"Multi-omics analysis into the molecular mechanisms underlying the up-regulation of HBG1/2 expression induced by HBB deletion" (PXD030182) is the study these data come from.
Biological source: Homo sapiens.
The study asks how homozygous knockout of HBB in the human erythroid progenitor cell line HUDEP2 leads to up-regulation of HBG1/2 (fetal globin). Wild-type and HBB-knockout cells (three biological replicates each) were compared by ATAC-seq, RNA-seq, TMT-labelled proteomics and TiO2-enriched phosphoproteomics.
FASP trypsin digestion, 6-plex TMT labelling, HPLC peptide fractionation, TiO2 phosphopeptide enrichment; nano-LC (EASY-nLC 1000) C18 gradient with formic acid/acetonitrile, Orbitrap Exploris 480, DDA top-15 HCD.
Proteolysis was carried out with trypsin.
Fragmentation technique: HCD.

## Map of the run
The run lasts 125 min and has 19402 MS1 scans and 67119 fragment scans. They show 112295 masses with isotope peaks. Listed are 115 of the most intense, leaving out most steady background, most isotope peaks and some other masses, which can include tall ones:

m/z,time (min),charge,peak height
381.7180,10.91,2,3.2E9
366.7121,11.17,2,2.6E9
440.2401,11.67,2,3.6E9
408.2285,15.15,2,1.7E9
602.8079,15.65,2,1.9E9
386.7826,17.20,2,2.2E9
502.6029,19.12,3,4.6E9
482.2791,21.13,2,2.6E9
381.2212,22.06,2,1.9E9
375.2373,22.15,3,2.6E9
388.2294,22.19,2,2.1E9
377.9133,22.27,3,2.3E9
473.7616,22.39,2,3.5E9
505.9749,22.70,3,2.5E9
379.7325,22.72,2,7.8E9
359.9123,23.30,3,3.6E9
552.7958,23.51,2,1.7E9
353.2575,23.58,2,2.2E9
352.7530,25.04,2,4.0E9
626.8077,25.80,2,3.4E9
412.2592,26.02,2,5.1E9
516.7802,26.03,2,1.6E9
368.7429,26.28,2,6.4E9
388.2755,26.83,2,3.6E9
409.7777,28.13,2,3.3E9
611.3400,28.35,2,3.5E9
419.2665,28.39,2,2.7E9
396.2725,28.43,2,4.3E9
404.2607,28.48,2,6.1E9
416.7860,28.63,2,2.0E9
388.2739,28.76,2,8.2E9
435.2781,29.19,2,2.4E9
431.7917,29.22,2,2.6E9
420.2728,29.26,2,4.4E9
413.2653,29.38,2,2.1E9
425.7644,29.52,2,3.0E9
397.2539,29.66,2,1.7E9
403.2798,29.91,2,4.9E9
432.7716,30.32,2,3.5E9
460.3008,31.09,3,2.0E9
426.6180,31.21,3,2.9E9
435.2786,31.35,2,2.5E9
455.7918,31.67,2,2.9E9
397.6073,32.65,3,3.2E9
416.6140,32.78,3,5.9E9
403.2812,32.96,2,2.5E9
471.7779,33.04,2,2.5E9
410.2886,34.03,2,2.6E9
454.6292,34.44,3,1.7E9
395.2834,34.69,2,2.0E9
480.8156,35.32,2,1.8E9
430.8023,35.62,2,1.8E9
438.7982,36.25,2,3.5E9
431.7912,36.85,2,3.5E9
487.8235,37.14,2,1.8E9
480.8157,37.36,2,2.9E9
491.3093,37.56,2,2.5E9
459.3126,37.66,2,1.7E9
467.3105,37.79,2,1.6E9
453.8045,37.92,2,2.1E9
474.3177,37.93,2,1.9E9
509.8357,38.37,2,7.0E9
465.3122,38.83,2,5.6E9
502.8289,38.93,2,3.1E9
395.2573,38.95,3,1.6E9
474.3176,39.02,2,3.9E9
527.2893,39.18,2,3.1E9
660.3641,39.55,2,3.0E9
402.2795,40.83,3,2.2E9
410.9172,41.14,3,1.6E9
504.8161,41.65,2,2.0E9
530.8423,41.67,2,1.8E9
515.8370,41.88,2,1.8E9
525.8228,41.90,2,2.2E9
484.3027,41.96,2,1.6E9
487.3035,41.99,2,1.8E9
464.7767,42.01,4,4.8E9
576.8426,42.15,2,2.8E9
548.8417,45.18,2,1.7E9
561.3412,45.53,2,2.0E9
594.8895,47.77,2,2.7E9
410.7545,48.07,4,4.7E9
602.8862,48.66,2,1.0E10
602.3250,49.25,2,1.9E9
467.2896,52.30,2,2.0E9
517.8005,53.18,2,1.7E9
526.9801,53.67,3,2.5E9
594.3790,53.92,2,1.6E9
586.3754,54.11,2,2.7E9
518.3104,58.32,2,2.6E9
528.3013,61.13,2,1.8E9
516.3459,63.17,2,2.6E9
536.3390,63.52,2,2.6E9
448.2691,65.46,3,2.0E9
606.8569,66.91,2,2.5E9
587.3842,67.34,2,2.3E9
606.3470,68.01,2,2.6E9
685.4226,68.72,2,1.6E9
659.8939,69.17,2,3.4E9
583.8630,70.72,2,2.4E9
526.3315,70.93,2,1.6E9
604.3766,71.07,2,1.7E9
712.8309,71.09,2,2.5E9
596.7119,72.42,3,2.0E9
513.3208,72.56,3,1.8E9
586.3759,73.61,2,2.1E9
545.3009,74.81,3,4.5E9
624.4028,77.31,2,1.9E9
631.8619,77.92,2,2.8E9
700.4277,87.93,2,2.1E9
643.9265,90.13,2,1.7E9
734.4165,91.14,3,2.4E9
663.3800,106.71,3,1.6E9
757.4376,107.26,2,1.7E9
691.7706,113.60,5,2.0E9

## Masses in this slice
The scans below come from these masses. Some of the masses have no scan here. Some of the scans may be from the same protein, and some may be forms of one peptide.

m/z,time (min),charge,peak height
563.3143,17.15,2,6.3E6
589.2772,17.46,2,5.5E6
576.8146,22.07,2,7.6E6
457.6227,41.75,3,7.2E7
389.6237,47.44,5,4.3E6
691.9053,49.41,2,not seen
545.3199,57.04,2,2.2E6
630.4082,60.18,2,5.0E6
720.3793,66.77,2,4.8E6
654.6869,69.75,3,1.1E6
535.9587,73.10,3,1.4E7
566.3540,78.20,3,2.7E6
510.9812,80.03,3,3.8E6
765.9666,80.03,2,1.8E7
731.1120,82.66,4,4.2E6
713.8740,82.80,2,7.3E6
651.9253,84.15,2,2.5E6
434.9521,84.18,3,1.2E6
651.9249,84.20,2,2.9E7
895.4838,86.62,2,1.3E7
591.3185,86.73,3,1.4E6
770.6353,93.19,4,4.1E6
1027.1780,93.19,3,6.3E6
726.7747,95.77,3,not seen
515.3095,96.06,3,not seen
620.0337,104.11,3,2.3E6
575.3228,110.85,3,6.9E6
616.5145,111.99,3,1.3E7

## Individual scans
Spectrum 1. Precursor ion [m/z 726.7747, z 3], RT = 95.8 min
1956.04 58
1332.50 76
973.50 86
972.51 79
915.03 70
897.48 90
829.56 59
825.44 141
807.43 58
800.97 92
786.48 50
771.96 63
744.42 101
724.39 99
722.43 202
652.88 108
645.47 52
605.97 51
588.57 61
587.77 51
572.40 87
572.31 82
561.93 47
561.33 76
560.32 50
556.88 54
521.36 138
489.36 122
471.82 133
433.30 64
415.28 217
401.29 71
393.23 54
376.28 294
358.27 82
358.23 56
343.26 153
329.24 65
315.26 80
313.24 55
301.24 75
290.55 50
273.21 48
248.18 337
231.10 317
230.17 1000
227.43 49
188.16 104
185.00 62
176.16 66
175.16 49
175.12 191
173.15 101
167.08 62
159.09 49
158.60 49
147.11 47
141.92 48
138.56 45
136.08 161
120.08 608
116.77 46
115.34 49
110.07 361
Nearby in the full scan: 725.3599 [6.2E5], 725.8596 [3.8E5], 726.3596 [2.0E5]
Plausible peptides:
1. [TMT6plex]-LK[TMT6plex]EIVAESDVM[Oxidation]LK[TMT6plex] (secure)
Protein: Cytosolic 5'-nucleotidase 3A (NT5C3A, Q9H0P0)
Assigned peaks:
376.28 → y1
489.36 → y2
343.26 → b1
829.56 → b3
415.28 → b3^2
471.82 → b4^2
521.36 → b5^2
556.88 → b6^2
722.43 → b9^2
771.96 → b10^2
358.27 → y1-H2O
572.40 → y3-CH4SO
315.26 → a1
230.17 → tag ion

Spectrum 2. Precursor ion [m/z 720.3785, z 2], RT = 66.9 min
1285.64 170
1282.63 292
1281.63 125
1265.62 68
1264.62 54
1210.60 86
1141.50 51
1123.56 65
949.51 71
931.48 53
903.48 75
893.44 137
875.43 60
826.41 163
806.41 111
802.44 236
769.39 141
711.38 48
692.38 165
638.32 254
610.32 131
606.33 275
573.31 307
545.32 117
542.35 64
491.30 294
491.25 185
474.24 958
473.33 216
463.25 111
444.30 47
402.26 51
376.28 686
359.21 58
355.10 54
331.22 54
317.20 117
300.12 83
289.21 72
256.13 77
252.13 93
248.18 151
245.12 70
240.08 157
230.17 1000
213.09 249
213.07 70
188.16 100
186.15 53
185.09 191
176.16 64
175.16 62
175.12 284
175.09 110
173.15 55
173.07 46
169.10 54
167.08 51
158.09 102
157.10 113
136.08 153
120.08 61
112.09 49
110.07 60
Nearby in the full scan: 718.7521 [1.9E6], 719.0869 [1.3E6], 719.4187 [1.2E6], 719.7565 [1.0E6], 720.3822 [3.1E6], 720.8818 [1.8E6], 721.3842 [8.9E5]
Plausible peptides:
1. [+229.1629]-SC[+71.0371]FPASLTASR (probable)
Protein: 7SK snRNA methylphosphate capping enzyme (MEPCE, Q7L2J0)
Assigned peaks:
175.12 → y1
802.44 → y8
949.51 → y9
1123.56 → y10
317.20 → b1
491.25 → b2
638.32 → b3
806.41 → b5
893.44 → b6
158.09 → y1-NH3
245.12 → y2-NH3
875.43 → b6-H2O
289.21 → a1
463.25 → a2
610.32 → a3
711.38 → precursor-H2O^2
256.13 → int PAS
112.09 → R-NH3 immonium
120.08 → F immonium
230.17 → tag ion

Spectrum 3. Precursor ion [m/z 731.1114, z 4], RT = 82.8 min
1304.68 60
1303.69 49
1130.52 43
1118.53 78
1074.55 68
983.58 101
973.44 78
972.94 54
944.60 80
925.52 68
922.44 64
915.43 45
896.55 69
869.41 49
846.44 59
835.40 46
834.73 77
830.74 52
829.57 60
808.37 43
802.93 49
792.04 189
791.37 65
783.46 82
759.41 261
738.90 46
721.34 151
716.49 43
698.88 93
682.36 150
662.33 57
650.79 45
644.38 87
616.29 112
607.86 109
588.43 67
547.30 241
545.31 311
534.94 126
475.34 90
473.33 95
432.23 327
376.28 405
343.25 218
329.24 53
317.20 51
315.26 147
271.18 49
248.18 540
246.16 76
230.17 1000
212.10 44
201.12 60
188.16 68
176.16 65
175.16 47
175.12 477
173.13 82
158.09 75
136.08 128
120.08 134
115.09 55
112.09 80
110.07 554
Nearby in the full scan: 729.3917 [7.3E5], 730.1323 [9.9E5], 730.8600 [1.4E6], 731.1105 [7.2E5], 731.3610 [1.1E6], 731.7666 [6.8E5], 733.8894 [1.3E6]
Plausible peptides:
1. [TMT6plex]-SDIVDSLDEDRLREQEEDQMLR isolated at M+1 (secure)
Protein: MICAL-like protein 2 (MICALL2, Q8IY33)
Assigned peaks:
175.12 → y1
547.30 → y4
662.33 → y5
791.37 → y6
534.94 → y12^3
616.29 → y14^3
721.34 → y17^3
317.20 → b1
432.23 → b2
545.31 → b3
644.38 → b4
759.41 → b5
846.44 → b6
1074.55 → b8
792.04 → b18^3
834.73 → b19^3
158.09 → y1-NH3
271.18 → y2-NH3
915.43 → y14-NH3^2
972.94 → y15-NH3^2
1130.52 → y18-NH3^2
112.09 → R-NH3 immonium
230.17 → tag ion
973.44 → y15-NH3^2 13C

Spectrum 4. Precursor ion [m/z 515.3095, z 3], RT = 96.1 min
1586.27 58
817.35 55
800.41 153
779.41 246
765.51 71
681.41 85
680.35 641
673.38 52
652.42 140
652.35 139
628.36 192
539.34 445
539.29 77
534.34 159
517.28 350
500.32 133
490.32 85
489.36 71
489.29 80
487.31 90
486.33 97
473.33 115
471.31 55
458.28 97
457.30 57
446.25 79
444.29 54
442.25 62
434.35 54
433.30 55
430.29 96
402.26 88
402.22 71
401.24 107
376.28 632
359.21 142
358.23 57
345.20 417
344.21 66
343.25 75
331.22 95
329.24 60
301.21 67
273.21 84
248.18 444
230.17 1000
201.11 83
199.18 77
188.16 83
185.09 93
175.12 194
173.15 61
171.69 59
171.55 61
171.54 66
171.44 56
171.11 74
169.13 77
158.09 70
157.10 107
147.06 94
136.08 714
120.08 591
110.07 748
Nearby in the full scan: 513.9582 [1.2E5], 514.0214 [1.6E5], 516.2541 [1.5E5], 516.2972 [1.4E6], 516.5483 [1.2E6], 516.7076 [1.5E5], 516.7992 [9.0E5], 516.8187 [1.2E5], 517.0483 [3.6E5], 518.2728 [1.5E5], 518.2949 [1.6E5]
Plausible peptides:
1. [TMT6plex]-DTAYVLLYK[TMT6plex] (secure)
Protein: Ubiquitin carboxyl-terminal hydrolase 38 (USP38, Q8NB14)
Assigned peaks:
376.28 → y1
539.34 → y2
652.42 → y3
765.51 → y4
345.20 → b1
446.25 → b2
517.28 → b3
680.35 → b4
779.41 → b5
489.29 → a3
652.35 → a4
136.08 → Y immonium
230.17 → tag ion

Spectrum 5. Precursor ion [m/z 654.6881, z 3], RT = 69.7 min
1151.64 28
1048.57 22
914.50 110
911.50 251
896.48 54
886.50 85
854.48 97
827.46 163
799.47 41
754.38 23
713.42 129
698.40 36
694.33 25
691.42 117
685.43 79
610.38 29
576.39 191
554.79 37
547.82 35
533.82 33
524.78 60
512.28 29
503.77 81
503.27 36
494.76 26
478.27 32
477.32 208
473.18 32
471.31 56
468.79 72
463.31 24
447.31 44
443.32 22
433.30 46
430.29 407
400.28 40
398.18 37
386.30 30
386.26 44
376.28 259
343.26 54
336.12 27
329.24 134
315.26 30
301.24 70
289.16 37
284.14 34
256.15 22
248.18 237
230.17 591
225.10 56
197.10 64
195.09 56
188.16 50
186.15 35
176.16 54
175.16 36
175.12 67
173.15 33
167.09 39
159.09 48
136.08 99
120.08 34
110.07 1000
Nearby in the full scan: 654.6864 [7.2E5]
Plausible peptides:
1. [TMT6plex]-VTPWNSHGYDVTK[TMT6plex] (secure)
Protein: Chitinase domain-containing protein 1 (CHID1, Q9BWS9)
Assigned peaks:
376.28 → y1
477.32 → y2
576.39 → y3
691.42 → y4
854.48 → y5
911.50 → y6
1048.57 → y7
524.78 → y7^2
329.24 → b1
430.29 → b2
713.42 → b4
827.46 → b5
914.50 → b6
554.79 → b8^2
896.48 → b6-H2O
301.24 → a1
685.43 → a4
799.47 → a5
886.50 → a6
167.09 → int HG-CO
195.09 → int HG
197.10 → int SH-CO
225.10 → int SH
256.15 → int PW-CO
284.14 → int PW
336.12 → int GYD
398.18 → int PWN
473.18 → int HGYD
110.07 → H immonium
136.08 → Y immonium
159.09 → W immonium
230.17 → tag ion

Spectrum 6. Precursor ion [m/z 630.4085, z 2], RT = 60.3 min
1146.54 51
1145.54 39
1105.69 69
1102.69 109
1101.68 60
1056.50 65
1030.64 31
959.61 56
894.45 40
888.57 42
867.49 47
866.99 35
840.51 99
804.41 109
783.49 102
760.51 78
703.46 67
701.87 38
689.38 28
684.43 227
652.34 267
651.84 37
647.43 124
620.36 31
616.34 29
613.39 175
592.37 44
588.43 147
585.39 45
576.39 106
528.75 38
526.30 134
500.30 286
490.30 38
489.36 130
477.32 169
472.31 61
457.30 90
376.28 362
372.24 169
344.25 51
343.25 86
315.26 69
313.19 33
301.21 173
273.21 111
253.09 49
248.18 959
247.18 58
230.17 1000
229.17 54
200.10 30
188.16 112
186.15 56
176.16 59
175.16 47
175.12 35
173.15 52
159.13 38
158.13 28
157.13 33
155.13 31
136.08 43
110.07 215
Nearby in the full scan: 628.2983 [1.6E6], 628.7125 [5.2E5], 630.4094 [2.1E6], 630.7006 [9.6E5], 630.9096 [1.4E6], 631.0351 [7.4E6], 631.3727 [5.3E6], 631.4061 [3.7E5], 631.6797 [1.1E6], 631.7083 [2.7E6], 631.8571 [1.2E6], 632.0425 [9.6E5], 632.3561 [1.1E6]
Plausible peptides:
1. [TMT6plex]-AAQLAVTK[TMT6plex] (secure)
Protein: Putative E3 ubiquitin-protein ligase UBR7 (UBR7, Q8N806)
Assigned peaks:
376.28 → y1
477.32 → y2
576.39 → y3
647.43 → y4
760.51 → y5
888.57 → y6
959.61 → y7
301.21 → b1
372.24 → b2
500.30 → b3
613.39 → b4
684.43 → b5
783.49 → b6
273.21 → a1
344.25 → a2
472.31 → a3
585.39 → a4
313.19 → int AQL
230.17 → tag ion

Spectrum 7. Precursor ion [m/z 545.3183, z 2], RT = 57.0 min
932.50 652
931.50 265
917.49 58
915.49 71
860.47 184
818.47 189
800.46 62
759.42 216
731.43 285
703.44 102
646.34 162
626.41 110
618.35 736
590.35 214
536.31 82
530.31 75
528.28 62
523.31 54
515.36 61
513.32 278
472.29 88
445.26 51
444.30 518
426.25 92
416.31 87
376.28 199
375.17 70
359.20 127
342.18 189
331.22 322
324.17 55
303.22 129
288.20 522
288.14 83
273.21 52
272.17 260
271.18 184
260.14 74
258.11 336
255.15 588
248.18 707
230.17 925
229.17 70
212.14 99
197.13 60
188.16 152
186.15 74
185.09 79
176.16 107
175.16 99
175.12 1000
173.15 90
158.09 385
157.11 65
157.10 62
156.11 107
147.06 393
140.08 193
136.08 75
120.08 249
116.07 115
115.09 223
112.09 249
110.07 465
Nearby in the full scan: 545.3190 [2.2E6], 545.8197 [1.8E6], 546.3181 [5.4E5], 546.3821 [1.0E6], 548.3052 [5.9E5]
Plausible peptides:
1. [+229.1629]-TLC[+71.0371]ISPR (probable)
Protein: Exosome complex component RRP42 (EXOSC7, Q15024)
Assigned peaks:
175.12 → y1
272.17 → y2
359.20 → y3
472.29 → y4
646.34 → y5
759.42 → y6
331.22 → b1
444.30 → b2
618.35 → b3
731.43 → b4
818.47 → b5
157.11 → y1-H2O
158.09 → y1-NH3
255.15 → y2-NH3
342.18 → y3-NH3
800.46 → b5-H2O
303.22 → a1
416.31 → a2
590.35 → a3
703.44 → a4
536.31 → precursor-H2O^2
157.10 → int SP-CO
185.09 → int SP
260.14 → int LC[+71.0371]-CO
288.14 → int LC[+71.0371]
375.17 → int C[+71.0371]IS
112.09 → R-NH3 immonium
230.17 → tag ion

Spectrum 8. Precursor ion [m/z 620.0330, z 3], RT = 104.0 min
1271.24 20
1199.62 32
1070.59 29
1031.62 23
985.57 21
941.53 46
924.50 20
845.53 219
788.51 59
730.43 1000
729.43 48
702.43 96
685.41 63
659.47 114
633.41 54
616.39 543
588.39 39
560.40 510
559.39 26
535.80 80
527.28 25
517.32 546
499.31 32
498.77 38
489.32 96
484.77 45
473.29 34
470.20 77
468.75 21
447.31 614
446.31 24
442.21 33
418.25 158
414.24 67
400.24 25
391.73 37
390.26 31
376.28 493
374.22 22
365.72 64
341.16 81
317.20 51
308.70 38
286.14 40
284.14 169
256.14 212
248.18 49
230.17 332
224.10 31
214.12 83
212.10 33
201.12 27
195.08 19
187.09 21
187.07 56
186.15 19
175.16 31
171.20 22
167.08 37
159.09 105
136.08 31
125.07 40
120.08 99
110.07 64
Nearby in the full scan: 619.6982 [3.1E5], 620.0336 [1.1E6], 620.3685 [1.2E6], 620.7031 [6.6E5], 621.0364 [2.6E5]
Plausible peptides:
1. [TMT6plex]-STVVNPWGEVLAK[TMT6plex] (secure)
Protein: Omega-amidase NIT2 (NIT2, Q9NQR4)
Assigned peaks:
376.28 → y1
447.31 → y2
560.40 → y3
659.47 → y4
788.51 → y5
845.53 → y6
1031.62 → y7
317.20 → b1
418.25 → b2
517.32 → b3
616.39 → b4
730.43 → b5
1070.59 → b8
1199.62 → b9
400.24 → b2-H2O
499.31 → b3-H2O
390.26 → a2
489.32 → a3
588.39 → a4
702.43 → a5
187.07 → int GE
201.12 → int TV
212.10 → int NP
214.12 → int VN
256.14 → int PW-CO
284.14 → int PW
286.14 → int GEV
341.16 → int PWG
470.20 → int PWGE
159.09 → W immonium
230.17 → tag ion

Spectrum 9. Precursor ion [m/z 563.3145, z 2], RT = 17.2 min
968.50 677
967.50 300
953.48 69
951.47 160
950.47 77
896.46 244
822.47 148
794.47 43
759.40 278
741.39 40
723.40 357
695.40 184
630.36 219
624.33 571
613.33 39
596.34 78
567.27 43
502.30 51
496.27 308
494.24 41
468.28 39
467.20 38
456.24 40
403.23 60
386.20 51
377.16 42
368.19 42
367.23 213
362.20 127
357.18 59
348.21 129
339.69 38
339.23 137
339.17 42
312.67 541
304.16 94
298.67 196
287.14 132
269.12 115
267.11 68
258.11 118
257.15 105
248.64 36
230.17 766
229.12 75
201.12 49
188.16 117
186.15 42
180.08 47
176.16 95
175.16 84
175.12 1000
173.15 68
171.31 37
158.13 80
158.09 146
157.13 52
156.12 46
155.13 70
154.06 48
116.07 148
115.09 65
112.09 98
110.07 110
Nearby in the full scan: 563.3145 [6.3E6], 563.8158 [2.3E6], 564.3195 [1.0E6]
Plausible peptides:
1. [TMT6plex]-HEQVVER (secure)
Protein: Kinetochore protein Spc24 (SPC24, Q8NBT2)
Assigned peaks:
175.12 → y1
304.16 → y2
403.23 → y3
502.30 → y4
630.36 → y5
759.40 → y6
367.23 → b1
496.27 → b2
624.33 → b3
723.40 → b4
362.20 → b4^2
822.47 → b5
158.09 → y1-NH3
287.14 → y2-NH3
386.20 → y3-NH3
613.33 → y5-NH3
741.39 → y6-H2O
339.23 → a1
468.28 → a2
596.34 → a3
695.40 → a4
794.47 → a5
201.12 → int VE-CO
229.12 → int VE
258.11 → int EQ
339.17 → int EQV-H2O
357.18 → int EQV
456.24 → int EQVV
110.07 → H immonium
112.09 → R-NH3 immonium
230.17 → tag ion

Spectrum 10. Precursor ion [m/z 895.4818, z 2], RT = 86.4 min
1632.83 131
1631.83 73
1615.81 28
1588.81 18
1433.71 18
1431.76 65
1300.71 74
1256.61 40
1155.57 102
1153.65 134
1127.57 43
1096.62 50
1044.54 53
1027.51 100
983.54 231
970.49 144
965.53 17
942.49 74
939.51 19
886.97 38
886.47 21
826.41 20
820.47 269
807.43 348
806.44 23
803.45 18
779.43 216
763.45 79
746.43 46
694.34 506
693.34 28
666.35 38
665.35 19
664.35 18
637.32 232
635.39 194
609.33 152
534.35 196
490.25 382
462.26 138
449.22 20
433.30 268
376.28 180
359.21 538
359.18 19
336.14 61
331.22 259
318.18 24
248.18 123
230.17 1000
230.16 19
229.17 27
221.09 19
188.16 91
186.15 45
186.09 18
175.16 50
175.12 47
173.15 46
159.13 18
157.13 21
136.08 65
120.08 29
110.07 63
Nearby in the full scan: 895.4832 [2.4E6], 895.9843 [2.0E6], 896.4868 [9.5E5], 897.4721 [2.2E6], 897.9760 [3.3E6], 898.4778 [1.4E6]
Plausible peptides:
1. [TMT6plex]-EMFGLYGQTTGK[TMT6plex] (secure)
Protein: Small COPII coat GTPase SAR1B (SAR1B, Q9Y6B6)
Assigned peaks:
376.28 → y1
433.30 → y2
534.35 → y3
635.39 → y4
763.45 → y5
820.47 → y6
983.54 → y7
1096.62 → y8
1153.65 → y9
1300.71 → y10
1431.76 → y11
359.21 → b1
490.25 → b2
637.32 → b3
694.34 → b4
807.43 → b5
970.49 → b6
1027.51 → b7
1155.57 → b8
1256.61 → b9
746.43 → y5-NH3
803.45 → y6-NH3
965.53 → y7-H2O
331.22 → a1
462.26 → a2
609.33 → a3
666.35 → a4
779.43 → a5
942.49 → a6
1127.57 → a8
886.47 → precursor-H2O^2
886.97 → precursor-NH3^2
186.09 → int GQ
221.09 → int YG
318.18 → int FGL
336.14 → int MFG
449.22 → int MFGL
120.08 → F immonium
136.08 → Y immonium
230.17 → tag ion

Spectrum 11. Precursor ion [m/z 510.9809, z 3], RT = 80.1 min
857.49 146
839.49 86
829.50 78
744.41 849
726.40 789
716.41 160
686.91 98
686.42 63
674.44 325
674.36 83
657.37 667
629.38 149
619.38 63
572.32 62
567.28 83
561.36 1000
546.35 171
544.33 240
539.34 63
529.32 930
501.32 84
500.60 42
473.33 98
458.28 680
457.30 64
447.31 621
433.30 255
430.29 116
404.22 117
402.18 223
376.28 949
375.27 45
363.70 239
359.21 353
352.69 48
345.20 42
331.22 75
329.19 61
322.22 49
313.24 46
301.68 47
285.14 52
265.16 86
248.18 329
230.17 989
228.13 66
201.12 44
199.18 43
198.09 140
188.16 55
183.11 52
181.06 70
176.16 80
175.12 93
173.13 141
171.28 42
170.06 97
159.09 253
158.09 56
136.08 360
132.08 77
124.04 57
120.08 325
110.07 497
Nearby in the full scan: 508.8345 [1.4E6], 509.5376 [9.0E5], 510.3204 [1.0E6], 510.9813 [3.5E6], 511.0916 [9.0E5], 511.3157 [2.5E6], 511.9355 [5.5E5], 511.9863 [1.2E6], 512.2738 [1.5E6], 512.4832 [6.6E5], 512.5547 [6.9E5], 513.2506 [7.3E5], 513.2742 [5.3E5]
Plausible peptides:
1. [TMT6plex]-EVAQSLLNAK[TMT6plex] (secure)
Protein: Kinetochore protein Spc24 (SPC24, Q8NBT2)
Assigned peaks:
376.28 → y1
447.31 → y2
561.36 → y3
674.44 → y4
359.21 → b1
458.28 → b2
529.32 → b3
657.37 → b4
744.41 → b5
857.49 → b6
544.33 → y3-NH3
726.40 → b5-H2O
839.49 → b6-H2O
331.22 → a1
430.29 → a2
501.32 → a3
629.38 → a4
716.41 → a5
829.50 → a6
173.13 → int SL-CO
183.11 → int SL-H2O
201.12 → int SL
228.13 → int LN
230.17 → tag ion

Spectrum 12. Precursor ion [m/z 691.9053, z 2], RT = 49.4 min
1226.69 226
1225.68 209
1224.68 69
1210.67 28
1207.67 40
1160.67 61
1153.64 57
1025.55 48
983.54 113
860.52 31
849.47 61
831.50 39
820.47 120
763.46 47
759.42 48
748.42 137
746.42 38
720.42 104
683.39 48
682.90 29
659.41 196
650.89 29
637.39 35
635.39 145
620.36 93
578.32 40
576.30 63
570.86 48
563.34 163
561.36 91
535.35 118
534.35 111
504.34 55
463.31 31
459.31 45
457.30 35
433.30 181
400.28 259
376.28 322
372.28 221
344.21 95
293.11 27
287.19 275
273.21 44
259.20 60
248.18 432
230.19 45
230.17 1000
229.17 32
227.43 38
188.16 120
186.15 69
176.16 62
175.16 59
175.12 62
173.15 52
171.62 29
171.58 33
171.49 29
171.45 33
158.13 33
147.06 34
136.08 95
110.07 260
Compared with scan 10, this peptide measures about 407.15 Da lighter. Shared peaks include that scan's y1, y2, y3, y4, y5, y6 and y7. Shifted by that mass: scan 10's b4 to 287.19 (b1 here), b5 to 400.28 (b2 here), b6 to 563.34 (b3 here), b7 to 620.36 (b4 here), b8 to 748.42 (b5 here).
Plausible peptides:
1. [TMT6plex]-GLYGQTTGK[TMT6plex] (secure)
Protein: Small COPII coat GTPase SAR1B (SAR1B, Q9Y6B6) (or a close relative)
Assigned peaks:
376.28 → y1
433.30 → y2
534.35 → y3
635.39 → y4
763.46 → y5
820.47 → y6
983.54 → y7
287.19 → b1
400.28 → b2
563.34 → b3
620.36 → b4
748.42 → b5
849.47 → b6
746.42 → y5-NH3
259.20 → a1
372.28 → a2
535.35 → a3
720.42 → a5
682.90 → precursor-H2O^2
683.39 → precursor-NH3^2
136.08 → Y immonium
230.17 → tag ion

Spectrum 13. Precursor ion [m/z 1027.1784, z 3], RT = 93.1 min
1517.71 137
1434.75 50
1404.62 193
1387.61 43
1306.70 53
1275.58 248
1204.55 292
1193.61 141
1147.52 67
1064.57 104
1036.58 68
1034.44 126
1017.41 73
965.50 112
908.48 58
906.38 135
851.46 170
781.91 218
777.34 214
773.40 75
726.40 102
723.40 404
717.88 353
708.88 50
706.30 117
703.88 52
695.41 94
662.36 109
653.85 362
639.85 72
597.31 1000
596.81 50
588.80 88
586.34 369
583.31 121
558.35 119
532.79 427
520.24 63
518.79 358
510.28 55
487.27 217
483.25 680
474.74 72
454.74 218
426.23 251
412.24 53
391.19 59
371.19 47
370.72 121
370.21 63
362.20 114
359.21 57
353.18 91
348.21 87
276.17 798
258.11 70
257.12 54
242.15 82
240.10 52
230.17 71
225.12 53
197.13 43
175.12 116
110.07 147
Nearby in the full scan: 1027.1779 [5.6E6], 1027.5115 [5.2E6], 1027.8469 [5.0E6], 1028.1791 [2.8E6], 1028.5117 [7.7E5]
Plausible peptides:
1. [TMT6plex]-EQVHQGGVELQQLEAGLQEAGEEDTR (secure)
Protein: Kinetochore protein Spc24 (SPC24, Q8NBT2)
Assigned peaks:
175.12 → y1
276.17 → y2
391.19 → y3
520.24 → y4
706.30 → y6
777.34 → y7
906.38 → y8
1034.44 → y9
1147.52 → y10
1204.55 → y11
1275.58 → y12
1404.62 → y13
1517.71 → y14
359.21 → b1
487.27 → b2
586.34 → b3
723.40 → b4
362.20 → b4^2
851.46 → b5
426.23 → b5^2
908.48 → b6
454.74 → b6^2
965.50 → b7
483.25 → b7^2
1064.57 → b8
532.79 → b8^2
1193.61 → b9
597.31 → b9^2
1306.70 → b10
653.85 → b10^2
1434.75 → b11
717.88 → b11^2
781.91 → b12^2
1017.41 → y9-NH3
474.74 → b7-NH3^2
588.80 → b9-NH3^2
708.88 → b11-H2O^2
773.40 → b12-NH3^2
558.35 → a3
695.41 → a4
240.10 → int QE-H2O
242.15 → int LQ
257.12 → int QQ
258.11 → int QE
353.18 → int ELQ-H2O
370.21 → int LQQ
371.19 → int ELQ
110.07 → H immonium
230.17 → tag ion

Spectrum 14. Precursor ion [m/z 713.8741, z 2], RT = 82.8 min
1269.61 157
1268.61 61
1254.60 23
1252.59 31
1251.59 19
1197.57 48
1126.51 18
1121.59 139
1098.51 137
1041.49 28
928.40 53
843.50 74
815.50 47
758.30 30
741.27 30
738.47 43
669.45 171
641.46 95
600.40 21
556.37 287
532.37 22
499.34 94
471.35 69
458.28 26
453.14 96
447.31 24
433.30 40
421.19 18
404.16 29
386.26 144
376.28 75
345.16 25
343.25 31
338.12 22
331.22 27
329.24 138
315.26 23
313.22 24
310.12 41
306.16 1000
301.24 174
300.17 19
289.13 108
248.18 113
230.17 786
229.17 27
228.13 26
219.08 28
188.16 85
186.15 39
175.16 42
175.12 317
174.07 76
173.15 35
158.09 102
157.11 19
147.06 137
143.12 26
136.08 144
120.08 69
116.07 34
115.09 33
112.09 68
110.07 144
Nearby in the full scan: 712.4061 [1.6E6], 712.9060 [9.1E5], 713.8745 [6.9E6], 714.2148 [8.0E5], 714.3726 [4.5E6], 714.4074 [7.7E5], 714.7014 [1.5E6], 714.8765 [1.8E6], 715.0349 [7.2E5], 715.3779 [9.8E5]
Plausible peptides:
1. [+229.1629]-VGLGIC[+71.0371]YDMR (probable)
Protein: Omega-amidase NIT2 (NIT2, Q9NQR4)
Assigned peaks:
175.12 → y1
306.16 → y2
421.19 → y3
758.30 → y5
928.40 → y7
1041.49 → y8
1098.51 → y9
329.24 → b1
386.26 → b2
499.34 → b3
556.37 → b4
669.45 → b5
843.50 → b6
1121.59 → b8
157.11 → y1-H2O
158.09 → y1-NH3
289.13 → y2-NH3
404.16 → y3-NH3
741.27 → y5-NH3
301.24 → a1
471.35 → a3
641.46 → a5
815.50 → a6
228.13 → int GLG
310.12 → int C[+71.0371]Y-CO
338.12 → int C[+71.0371]Y
345.16 → int GIC[+71.0371]
453.14 → int C[+71.0371]YD
112.09 → R-NH3 immonium
136.08 → Y immonium
230.17 → tag ion

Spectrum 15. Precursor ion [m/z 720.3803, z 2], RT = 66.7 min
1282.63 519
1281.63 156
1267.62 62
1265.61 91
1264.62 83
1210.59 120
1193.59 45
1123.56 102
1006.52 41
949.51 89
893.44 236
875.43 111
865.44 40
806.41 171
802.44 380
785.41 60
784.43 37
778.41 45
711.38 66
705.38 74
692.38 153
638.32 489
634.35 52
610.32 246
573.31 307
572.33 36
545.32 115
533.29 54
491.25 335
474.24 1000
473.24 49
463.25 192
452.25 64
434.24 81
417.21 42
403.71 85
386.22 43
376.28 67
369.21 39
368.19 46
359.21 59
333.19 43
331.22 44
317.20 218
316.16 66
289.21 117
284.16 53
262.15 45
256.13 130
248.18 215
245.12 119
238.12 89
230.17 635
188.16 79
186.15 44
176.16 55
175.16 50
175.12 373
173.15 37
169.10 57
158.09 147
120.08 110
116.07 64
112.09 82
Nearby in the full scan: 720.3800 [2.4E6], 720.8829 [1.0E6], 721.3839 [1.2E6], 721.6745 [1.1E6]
The same precursor as scan 2 and at about the same time. Recurring here: that scan's b2, b3, b5, b6, y1, y8, y9 and y10.
Plausible peptides:
1. [+229.1629]-SC[+71.0371]FPASLTASR (probable)
Protein: 7SK snRNA methylphosphate capping enzyme (MEPCE, Q7L2J0)
Assigned peaks:
175.12 → y1
262.15 → y2
333.19 → y3
434.24 → y4
634.35 → y6
705.38 → y7
802.44 → y8
949.51 → y9
1123.56 → y10
317.20 → b1
491.25 → b2
638.32 → b3
806.41 → b5
893.44 → b6
1006.52 → b7
158.09 → y1-NH3
245.12 → y2-NH3
316.16 → y3-NH3
417.21 → y4-NH3
784.43 → y8-H2O
785.41 → y8-NH3
473.24 → b2-H2O
875.43 → b6-H2O
289.21 → a1
463.25 → a2
610.32 → a3
778.41 → a5
865.44 → a6
711.38 → precursor-H2O^2
169.10 → int PA
238.12 → int PAS-H2O
256.13 → int PAS
369.21 → int PASL
112.09 → R-NH3 immonium
120.08 → F immonium
230.17 → tag ion

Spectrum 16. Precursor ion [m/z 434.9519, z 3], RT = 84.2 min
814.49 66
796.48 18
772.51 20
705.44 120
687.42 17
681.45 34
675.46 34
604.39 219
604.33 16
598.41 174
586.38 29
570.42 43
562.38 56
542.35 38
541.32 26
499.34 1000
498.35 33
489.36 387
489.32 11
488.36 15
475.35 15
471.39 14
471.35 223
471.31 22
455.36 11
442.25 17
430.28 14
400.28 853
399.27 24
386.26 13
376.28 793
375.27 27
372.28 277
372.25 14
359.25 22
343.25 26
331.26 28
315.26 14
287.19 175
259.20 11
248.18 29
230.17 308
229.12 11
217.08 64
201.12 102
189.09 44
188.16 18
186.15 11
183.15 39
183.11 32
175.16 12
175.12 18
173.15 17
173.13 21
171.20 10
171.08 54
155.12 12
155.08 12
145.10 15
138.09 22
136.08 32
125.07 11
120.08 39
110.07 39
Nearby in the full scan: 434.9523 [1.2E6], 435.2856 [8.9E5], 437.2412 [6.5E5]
Plausible peptides:
1. [TMT6plex]-GLVVTDLK[TMT6plex] (secure)
Protein: Chitinase domain-containing protein 1 (CHID1, Q9BWS9)
Assigned peaks:
376.28 → y1
489.36 → y2
604.39 → y3
705.44 → y4
287.19 → b1
400.28 → b2
499.34 → b3
598.41 → b4
814.49 → b6
359.25 → y1-NH3
586.38 → y3-H2O
687.42 → y4-H2O
681.45 → b5-H2O
796.48 → b6-H2O
259.20 → a1
372.28 → a2
471.35 → a3
570.42 → a4
173.13 → int VT-CO
183.11 → int VT-H2O
189.09 → int TD-CO
201.12 → int VT
217.08 → int TD
229.12 → int DL
230.17 → tag ion

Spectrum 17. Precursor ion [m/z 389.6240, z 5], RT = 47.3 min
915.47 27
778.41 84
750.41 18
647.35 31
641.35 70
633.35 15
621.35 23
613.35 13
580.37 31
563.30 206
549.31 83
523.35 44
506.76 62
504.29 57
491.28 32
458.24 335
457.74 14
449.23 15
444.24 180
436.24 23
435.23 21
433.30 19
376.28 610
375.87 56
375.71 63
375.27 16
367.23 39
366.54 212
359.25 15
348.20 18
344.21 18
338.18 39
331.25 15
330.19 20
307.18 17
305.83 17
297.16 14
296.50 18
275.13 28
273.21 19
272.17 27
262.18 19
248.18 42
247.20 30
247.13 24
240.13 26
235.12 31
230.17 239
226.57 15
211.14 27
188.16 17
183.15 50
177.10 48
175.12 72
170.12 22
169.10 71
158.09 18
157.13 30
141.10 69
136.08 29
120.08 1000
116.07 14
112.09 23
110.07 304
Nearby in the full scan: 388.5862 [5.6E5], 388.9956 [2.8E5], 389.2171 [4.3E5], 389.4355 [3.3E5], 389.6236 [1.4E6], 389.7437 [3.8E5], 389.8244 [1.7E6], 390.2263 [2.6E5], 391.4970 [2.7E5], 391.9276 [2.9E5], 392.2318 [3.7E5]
Plausible peptides:
1. [TMT6plex]-HHHHHPLPAAGFK[TMT6plex] (secure)
Protein: 7SK snRNA methylphosphate capping enzyme (MEPCE, Q7L2J0)
Assigned peaks:
376.28 → y1
523.35 → y2
262.18 → y2^2
580.37 → y3
504.29 → b2
641.35 → b3
778.41 → b4
915.47 → b5
458.24 → b5^2
305.83 → b5^3
506.76 → b6^2
338.18 → b6^3
563.30 → b7^2
375.87 → b7^3
647.35 → b9^2
359.25 → y1-NH3
449.23 → b5-H2O^2
613.35 → a3
750.41 → a4
141.10 → int PA-CO
169.10 → int PA
183.15 → int PL-CO
211.14 → int PL
235.12 → int HP
240.13 → int PAA
247.13 → int HH-CO
275.13 → int HH
297.16 → int PAAG
348.20 → int HPL
110.07 → H immonium
120.08 → F immonium
230.17 → tag ion

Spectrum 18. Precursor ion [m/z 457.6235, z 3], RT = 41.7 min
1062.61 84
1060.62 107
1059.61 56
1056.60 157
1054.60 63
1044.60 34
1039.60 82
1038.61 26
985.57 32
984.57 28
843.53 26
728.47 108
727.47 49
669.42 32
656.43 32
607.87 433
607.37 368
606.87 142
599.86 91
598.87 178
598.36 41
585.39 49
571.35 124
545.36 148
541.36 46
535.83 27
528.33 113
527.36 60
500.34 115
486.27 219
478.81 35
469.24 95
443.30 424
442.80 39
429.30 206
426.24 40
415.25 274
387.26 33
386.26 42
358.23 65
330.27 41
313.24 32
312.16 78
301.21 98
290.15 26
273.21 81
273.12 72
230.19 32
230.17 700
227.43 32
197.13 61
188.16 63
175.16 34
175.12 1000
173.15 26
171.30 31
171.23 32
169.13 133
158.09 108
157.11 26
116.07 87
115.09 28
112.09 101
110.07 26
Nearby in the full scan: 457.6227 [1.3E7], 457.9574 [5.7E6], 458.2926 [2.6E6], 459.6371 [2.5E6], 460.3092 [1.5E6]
Plausible peptides:
1. [TMT6plex]-ANLK[TMT6plex]PVDR (secure)
Protein: MICAL-like protein 2 (MICALL2, Q8IY33)
Assigned peaks:
175.12 → y1
290.15 → y2
486.27 → y4
843.53 → y5
478.81 → y6^2
535.83 → y7^2
301.21 → b1
415.25 → b2
528.33 → b3
443.30 → b4^2
541.36 → b6^2
598.87 → b7^2
157.11 → y1-H2O
158.09 → y1-NH3
273.12 → y2-NH3
469.24 → y4-NH3
273.21 → a1
387.26 → a2
500.34 → a3
169.13 → int PV-CO
197.13 → int PV
312.16 → int PVD
585.39 → int NLK[TMT6plex]
669.42 → int K[TMT6plex]PVD
112.09 → R-NH3 immonium
230.17 → tag ion

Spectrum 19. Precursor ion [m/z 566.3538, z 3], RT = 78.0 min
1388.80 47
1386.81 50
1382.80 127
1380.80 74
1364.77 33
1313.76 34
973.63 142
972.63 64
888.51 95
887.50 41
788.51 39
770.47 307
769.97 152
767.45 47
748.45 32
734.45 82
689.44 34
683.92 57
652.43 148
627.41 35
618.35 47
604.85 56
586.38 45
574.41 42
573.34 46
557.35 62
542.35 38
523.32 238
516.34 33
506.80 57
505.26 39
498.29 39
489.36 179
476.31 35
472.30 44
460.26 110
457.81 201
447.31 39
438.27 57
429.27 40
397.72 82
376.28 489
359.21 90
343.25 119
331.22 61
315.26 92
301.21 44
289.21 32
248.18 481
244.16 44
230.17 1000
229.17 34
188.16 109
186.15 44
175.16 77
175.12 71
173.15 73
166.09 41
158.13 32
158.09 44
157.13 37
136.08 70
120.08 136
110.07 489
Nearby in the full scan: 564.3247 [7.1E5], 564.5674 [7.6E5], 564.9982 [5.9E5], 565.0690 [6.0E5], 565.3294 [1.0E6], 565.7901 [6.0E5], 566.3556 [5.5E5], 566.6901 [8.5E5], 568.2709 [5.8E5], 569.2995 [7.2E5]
Plausible peptides:
1. [TMT6plex]-TELK[TMT6plex]DYLK[TMT6plex] (secure)
Protein: Putative E3 ubiquitin-protein ligase UBR7 (UBR7, Q8N806)
Assigned peaks:
376.28 → y1
489.36 → y2
652.43 → y3
767.45 → y4
683.92 → y7^2
331.22 → b1
460.26 → b2
573.34 → b3
523.32 → b5^2
604.85 → b6^2
136.08 → Y immonium
230.17 → tag ion

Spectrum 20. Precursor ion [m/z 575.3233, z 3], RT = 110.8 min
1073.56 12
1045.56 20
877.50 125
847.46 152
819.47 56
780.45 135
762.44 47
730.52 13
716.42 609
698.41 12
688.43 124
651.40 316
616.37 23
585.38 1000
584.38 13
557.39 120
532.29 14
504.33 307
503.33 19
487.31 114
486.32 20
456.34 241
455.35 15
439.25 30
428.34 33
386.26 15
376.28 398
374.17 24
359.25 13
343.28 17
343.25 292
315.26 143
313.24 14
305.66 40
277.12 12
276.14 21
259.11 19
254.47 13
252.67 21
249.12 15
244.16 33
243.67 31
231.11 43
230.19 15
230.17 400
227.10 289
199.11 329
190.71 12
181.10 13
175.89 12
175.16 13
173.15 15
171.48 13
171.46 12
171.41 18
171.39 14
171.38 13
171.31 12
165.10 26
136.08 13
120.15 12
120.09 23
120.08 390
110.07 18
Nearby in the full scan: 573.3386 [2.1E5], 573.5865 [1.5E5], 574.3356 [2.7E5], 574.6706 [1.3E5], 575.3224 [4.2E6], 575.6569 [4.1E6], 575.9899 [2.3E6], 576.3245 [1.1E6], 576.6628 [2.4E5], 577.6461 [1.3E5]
Plausible peptides:
1. [TMT6plex]-IIEMMPEFQK[TMT6plex] (secure)
Protein: Cytosolic 5'-nucleotidase 3A (NT5C3A, Q9H0P0)
Assigned peaks:
376.28 → y1
504.33 → y2
252.67 → y2^2
651.40 → y3
780.45 → y4
877.50 → y5
439.25 → y5^2
343.25 → b1
456.34 → b2
585.38 → b3
716.42 → b4
847.46 → b5
1073.56 → b7
359.25 → y1-NH3
486.32 → y2-H2O
487.31 → y2-NH3
244.16 → y2-NH3^2
762.44 → y4-H2O
698.41 → b4-H2O
315.26 → a1
428.34 → a2
557.39 → a3
688.43 → a4
819.47 → a5
1045.56 → a7
199.11 → int PE-CO
227.10 → int PE
276.14 → int FQ
374.17 → int IEM
120.08 → F immonium
230.17 → tag ion

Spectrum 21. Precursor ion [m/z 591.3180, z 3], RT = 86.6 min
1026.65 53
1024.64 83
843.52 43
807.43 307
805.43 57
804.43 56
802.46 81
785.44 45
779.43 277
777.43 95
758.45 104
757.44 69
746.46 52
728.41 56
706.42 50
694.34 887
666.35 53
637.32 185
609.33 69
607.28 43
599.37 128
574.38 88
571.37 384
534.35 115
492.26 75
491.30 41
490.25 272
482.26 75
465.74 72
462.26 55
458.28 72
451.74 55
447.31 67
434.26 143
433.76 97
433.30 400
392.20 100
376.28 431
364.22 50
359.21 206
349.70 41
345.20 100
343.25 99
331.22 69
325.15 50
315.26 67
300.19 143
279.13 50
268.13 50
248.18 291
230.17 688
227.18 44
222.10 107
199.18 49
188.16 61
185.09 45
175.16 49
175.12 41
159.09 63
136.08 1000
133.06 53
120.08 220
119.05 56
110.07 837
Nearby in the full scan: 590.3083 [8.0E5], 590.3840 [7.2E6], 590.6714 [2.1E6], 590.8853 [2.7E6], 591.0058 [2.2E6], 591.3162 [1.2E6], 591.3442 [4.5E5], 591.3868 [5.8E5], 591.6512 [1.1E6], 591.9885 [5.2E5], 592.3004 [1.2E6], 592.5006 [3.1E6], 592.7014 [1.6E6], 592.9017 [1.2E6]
Compared with scan 10, the neutral mass is about 18.02 Da lighter. Shared peaks include scan 10's b1, b2, b3, b4, b5, y1, y2 and y3. Shifted by that mass: scan 10's y6 to 802.46.
Plausible peptides:
1. [TMT6plex]-EMFGLYGQT[Dehydrated]TGK[TMT6plex] (probable)
Protein: Small COPII coat GTPase SAR1B (SAR1B, Q9Y6B6)
Assigned peaks:
376.28 → y1
433.30 → y2
534.35 → y3
802.46 → y6
359.21 → b1
490.25 → b2
637.32 → b3
694.34 → b4
807.43 → b5
599.37 → y4-H2O
300.19 → y4-H2O^2
728.41 → y5-NH3
364.22 → y5-H2O^2
331.22 → a1
462.26 → a2
609.33 → a3
666.35 → a4
779.43 → a5
185.09 → int T[Dehydrated]T
120.08 → F immonium
136.08 → Y immonium
230.17 → tag ion

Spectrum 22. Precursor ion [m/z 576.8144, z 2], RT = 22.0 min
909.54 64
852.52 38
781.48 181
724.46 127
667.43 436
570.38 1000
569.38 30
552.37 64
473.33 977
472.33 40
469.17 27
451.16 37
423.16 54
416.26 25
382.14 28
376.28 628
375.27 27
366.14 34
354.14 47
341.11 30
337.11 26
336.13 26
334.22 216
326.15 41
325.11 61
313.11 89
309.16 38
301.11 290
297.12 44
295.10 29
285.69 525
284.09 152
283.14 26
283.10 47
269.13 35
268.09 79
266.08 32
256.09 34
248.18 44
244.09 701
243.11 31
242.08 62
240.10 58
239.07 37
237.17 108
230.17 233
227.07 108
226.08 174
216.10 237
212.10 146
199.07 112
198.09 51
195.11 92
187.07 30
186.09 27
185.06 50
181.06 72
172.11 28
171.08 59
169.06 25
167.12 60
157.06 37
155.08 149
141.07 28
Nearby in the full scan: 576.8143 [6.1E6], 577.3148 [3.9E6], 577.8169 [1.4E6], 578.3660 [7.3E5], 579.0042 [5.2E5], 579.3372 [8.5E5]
Plausible peptides:
1. NEGAGGPPPK[TMT6plex] (secure)
Protein: MICAL-like protein 2 (MICALL2, Q8IY33)
Assigned peaks:
376.28 → y1
473.33 → y2
570.38 → y3
667.43 → y4
724.46 → y5
781.48 → y6
852.52 → y7
909.54 → y8
244.09 → b2
301.11 → b3
552.37 → y3-H2O
226.08 → b2-H2O
227.07 → b2-NH3
283.10 → b3-H2O
284.09 → b3-NH3
354.14 → b4-H2O
469.17 → b6-NH3
216.10 → a2
155.08 → int GP
167.12 → int PP-CO
169.06 → int EG-H2O
186.09 → int GAG
187.07 → int EG
195.11 → int PP
212.10 → int GGP
243.11 → int GAGG
283.14 → int AGGP
309.16 → int GGPP
230.17 → tag ion

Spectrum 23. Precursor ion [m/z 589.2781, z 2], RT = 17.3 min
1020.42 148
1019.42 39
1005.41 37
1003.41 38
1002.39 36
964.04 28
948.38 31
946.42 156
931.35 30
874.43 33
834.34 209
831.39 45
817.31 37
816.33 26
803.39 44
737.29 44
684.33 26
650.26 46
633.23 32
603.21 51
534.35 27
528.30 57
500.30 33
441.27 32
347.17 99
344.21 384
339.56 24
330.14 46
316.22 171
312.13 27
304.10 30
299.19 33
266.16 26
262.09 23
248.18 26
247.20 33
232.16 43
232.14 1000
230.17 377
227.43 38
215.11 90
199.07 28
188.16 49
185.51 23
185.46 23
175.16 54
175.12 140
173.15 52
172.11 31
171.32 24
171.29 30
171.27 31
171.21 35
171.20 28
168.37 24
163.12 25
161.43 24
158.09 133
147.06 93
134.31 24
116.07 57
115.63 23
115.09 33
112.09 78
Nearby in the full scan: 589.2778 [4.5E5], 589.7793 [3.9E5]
Plausible peptides:
1. [+229.1629]-NPSC[+71.0371]EDGR (probable)
Protein: 7SK snRNA methylphosphate capping enzyme (MEPCE, Q7L2J0)
Assigned peaks:
175.12 → y1
232.14 → y2
347.17 → y3
650.26 → y5
737.29 → y6
834.34 → y7
344.21 → b1
441.27 → b2
528.30 → b3
831.39 → b5
946.42 → b6
158.09 → y1-NH3
215.11 → y2-NH3
330.14 → y3-NH3
633.23 → y5-NH3
816.33 → y7-H2O
817.31 → y7-NH3
684.33 → b4-H2O
316.22 → a1
500.30 → a3
803.39 → a5
262.09 → int SC[+71.0371]
304.10 → int C[+71.0371]E
603.21 → int PSC[+71.0371]ED
112.09 → R-NH3 immonium
230.17 → tag ion

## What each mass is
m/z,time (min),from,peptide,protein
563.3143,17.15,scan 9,[TMT6plex]-HEQVVER,SPC24
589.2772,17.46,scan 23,[+229.1629]-NPSC[+71.0371]EDGR,MEPCE
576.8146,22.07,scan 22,NEGAGGPPPK[TMT6plex],MICALL2
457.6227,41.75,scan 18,[TMT6plex]-ANLK[TMT6plex]PVDR,MICALL2
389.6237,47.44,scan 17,[TMT6plex]-HHHHHPLPAAGFK[TMT6plex],MEPCE
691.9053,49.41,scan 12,[TMT6plex]-GLYGQTTGK[TMT6plex],SAR1B (or a close relative)
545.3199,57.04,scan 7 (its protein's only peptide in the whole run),[+229.1629]-TLC[+71.0371]ISPR,EXOSC7 (rests on one peptide)
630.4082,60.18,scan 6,[TMT6plex]-AAQLAVTK[TMT6plex],UBR7
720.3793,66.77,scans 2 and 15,[+229.1629]-SC[+71.0371]FPASLTASR,MEPCE
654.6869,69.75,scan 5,[TMT6plex]-VTPWNSHGYDVTK[TMT6plex],CHID1
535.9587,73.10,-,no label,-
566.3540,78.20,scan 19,[TMT6plex]-TELK[TMT6plex]DYLK[TMT6plex],UBR7
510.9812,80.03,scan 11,[TMT6plex]-EVAQSLLNAK[TMT6plex],SPC24
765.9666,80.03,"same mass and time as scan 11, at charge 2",[TMT6plex]-EVAQSLLNAK[TMT6plex],SPC24
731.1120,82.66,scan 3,[TMT6plex]-SDIVDSLDEDRLREQEEDQMLR isolated at M+1,MICALL2
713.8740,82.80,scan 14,[+229.1629]-VGLGIC[+71.0371]YDMR,NIT2
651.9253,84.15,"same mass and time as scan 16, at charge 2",[TMT6plex]-GLVVTDLK[TMT6plex],CHID1
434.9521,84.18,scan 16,[TMT6plex]-GLVVTDLK[TMT6plex],CHID1
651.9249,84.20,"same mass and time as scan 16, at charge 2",[TMT6plex]-GLVVTDLK[TMT6plex],CHID1
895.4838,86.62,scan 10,[TMT6plex]-EMFGLYGQTTGK[TMT6plex],SAR1B
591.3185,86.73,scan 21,[TMT6plex]-EMFGLYGQT[Dehydrated]TGK[TMT6plex],SAR1B
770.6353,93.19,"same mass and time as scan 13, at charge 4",[TMT6plex]-EQVHQGGVELQQLEAGLQEAGEEDTR,SPC24
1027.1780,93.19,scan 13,[TMT6plex]-EQVHQGGVELQQLEAGLQEAGEEDTR,SPC24
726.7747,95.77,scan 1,[TMT6plex]-LK[TMT6plex]EIVAESDVM[Oxidation]LK[TMT6plex],NT5C3A
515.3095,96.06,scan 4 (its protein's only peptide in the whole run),[TMT6plex]-DTAYVLLYK[TMT6plex],USP38 (rests on one peptide)
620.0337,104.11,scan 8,[TMT6plex]-STVVNPWGEVLAK[TMT6plex],NIT2
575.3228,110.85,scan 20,[TMT6plex]-IIEMMPEFQK[TMT6plex],NT5C3A
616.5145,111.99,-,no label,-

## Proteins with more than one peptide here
- Scans 1 and 20: 2 peptides of Cytosolic 5'-nucleotidase 3A (NT5C3A, Q9H0P0). These scans cover residues 48-57 and 170-182 of its 336 residues.
- Scans 2, 15, 17 and 23: 3 peptides of 7SK snRNA methylphosphate capping enzyme (MEPCE, Q7L2J0). These scans cover residues 395-407, 426-433 and 521-531 of its 689 residues.
- Scans 3, 18 and 22: 3 peptides of MICAL-like protein 2 (MICALL2, Q8IY33). These scans cover residues 165-174, 589-596 and 852-873 of its 904 residues.
- Scans 5 and 16: 2 peptides of Chitinase domain-containing protein 1 (CHID1, Q9BWS9). These scans cover residues 49-56 and 85-97 of its 393 residues.
- Scans 6 and 19: 2 peptides of Putative E3 ubiquitin-protein ligase UBR7 (UBR7, Q8N806). These scans cover residues 196-203 and 381-388 of its 425 residues.
- Scans 8 and 14: 2 peptides of Omega-amidase NIT2 (NIT2, Q9NQR4). These scans cover residues 148-157 and 222-234 of its 276 residues.
- Scans 9, 11 and 13: 3 peptides of Kinetochore protein Spc24 (SPC24, Q8NBT2). These scans cover residues 34-40 and 61-96 of its 197 residues.
- Scans 10, 12 and 21: 2 peptides of Small COPII coat GTPase SAR1B (SAR1B, Q9Y6B6). These scans cover residues 149-160 of its 198 residues. 1 of the peptides could also come from a close relative.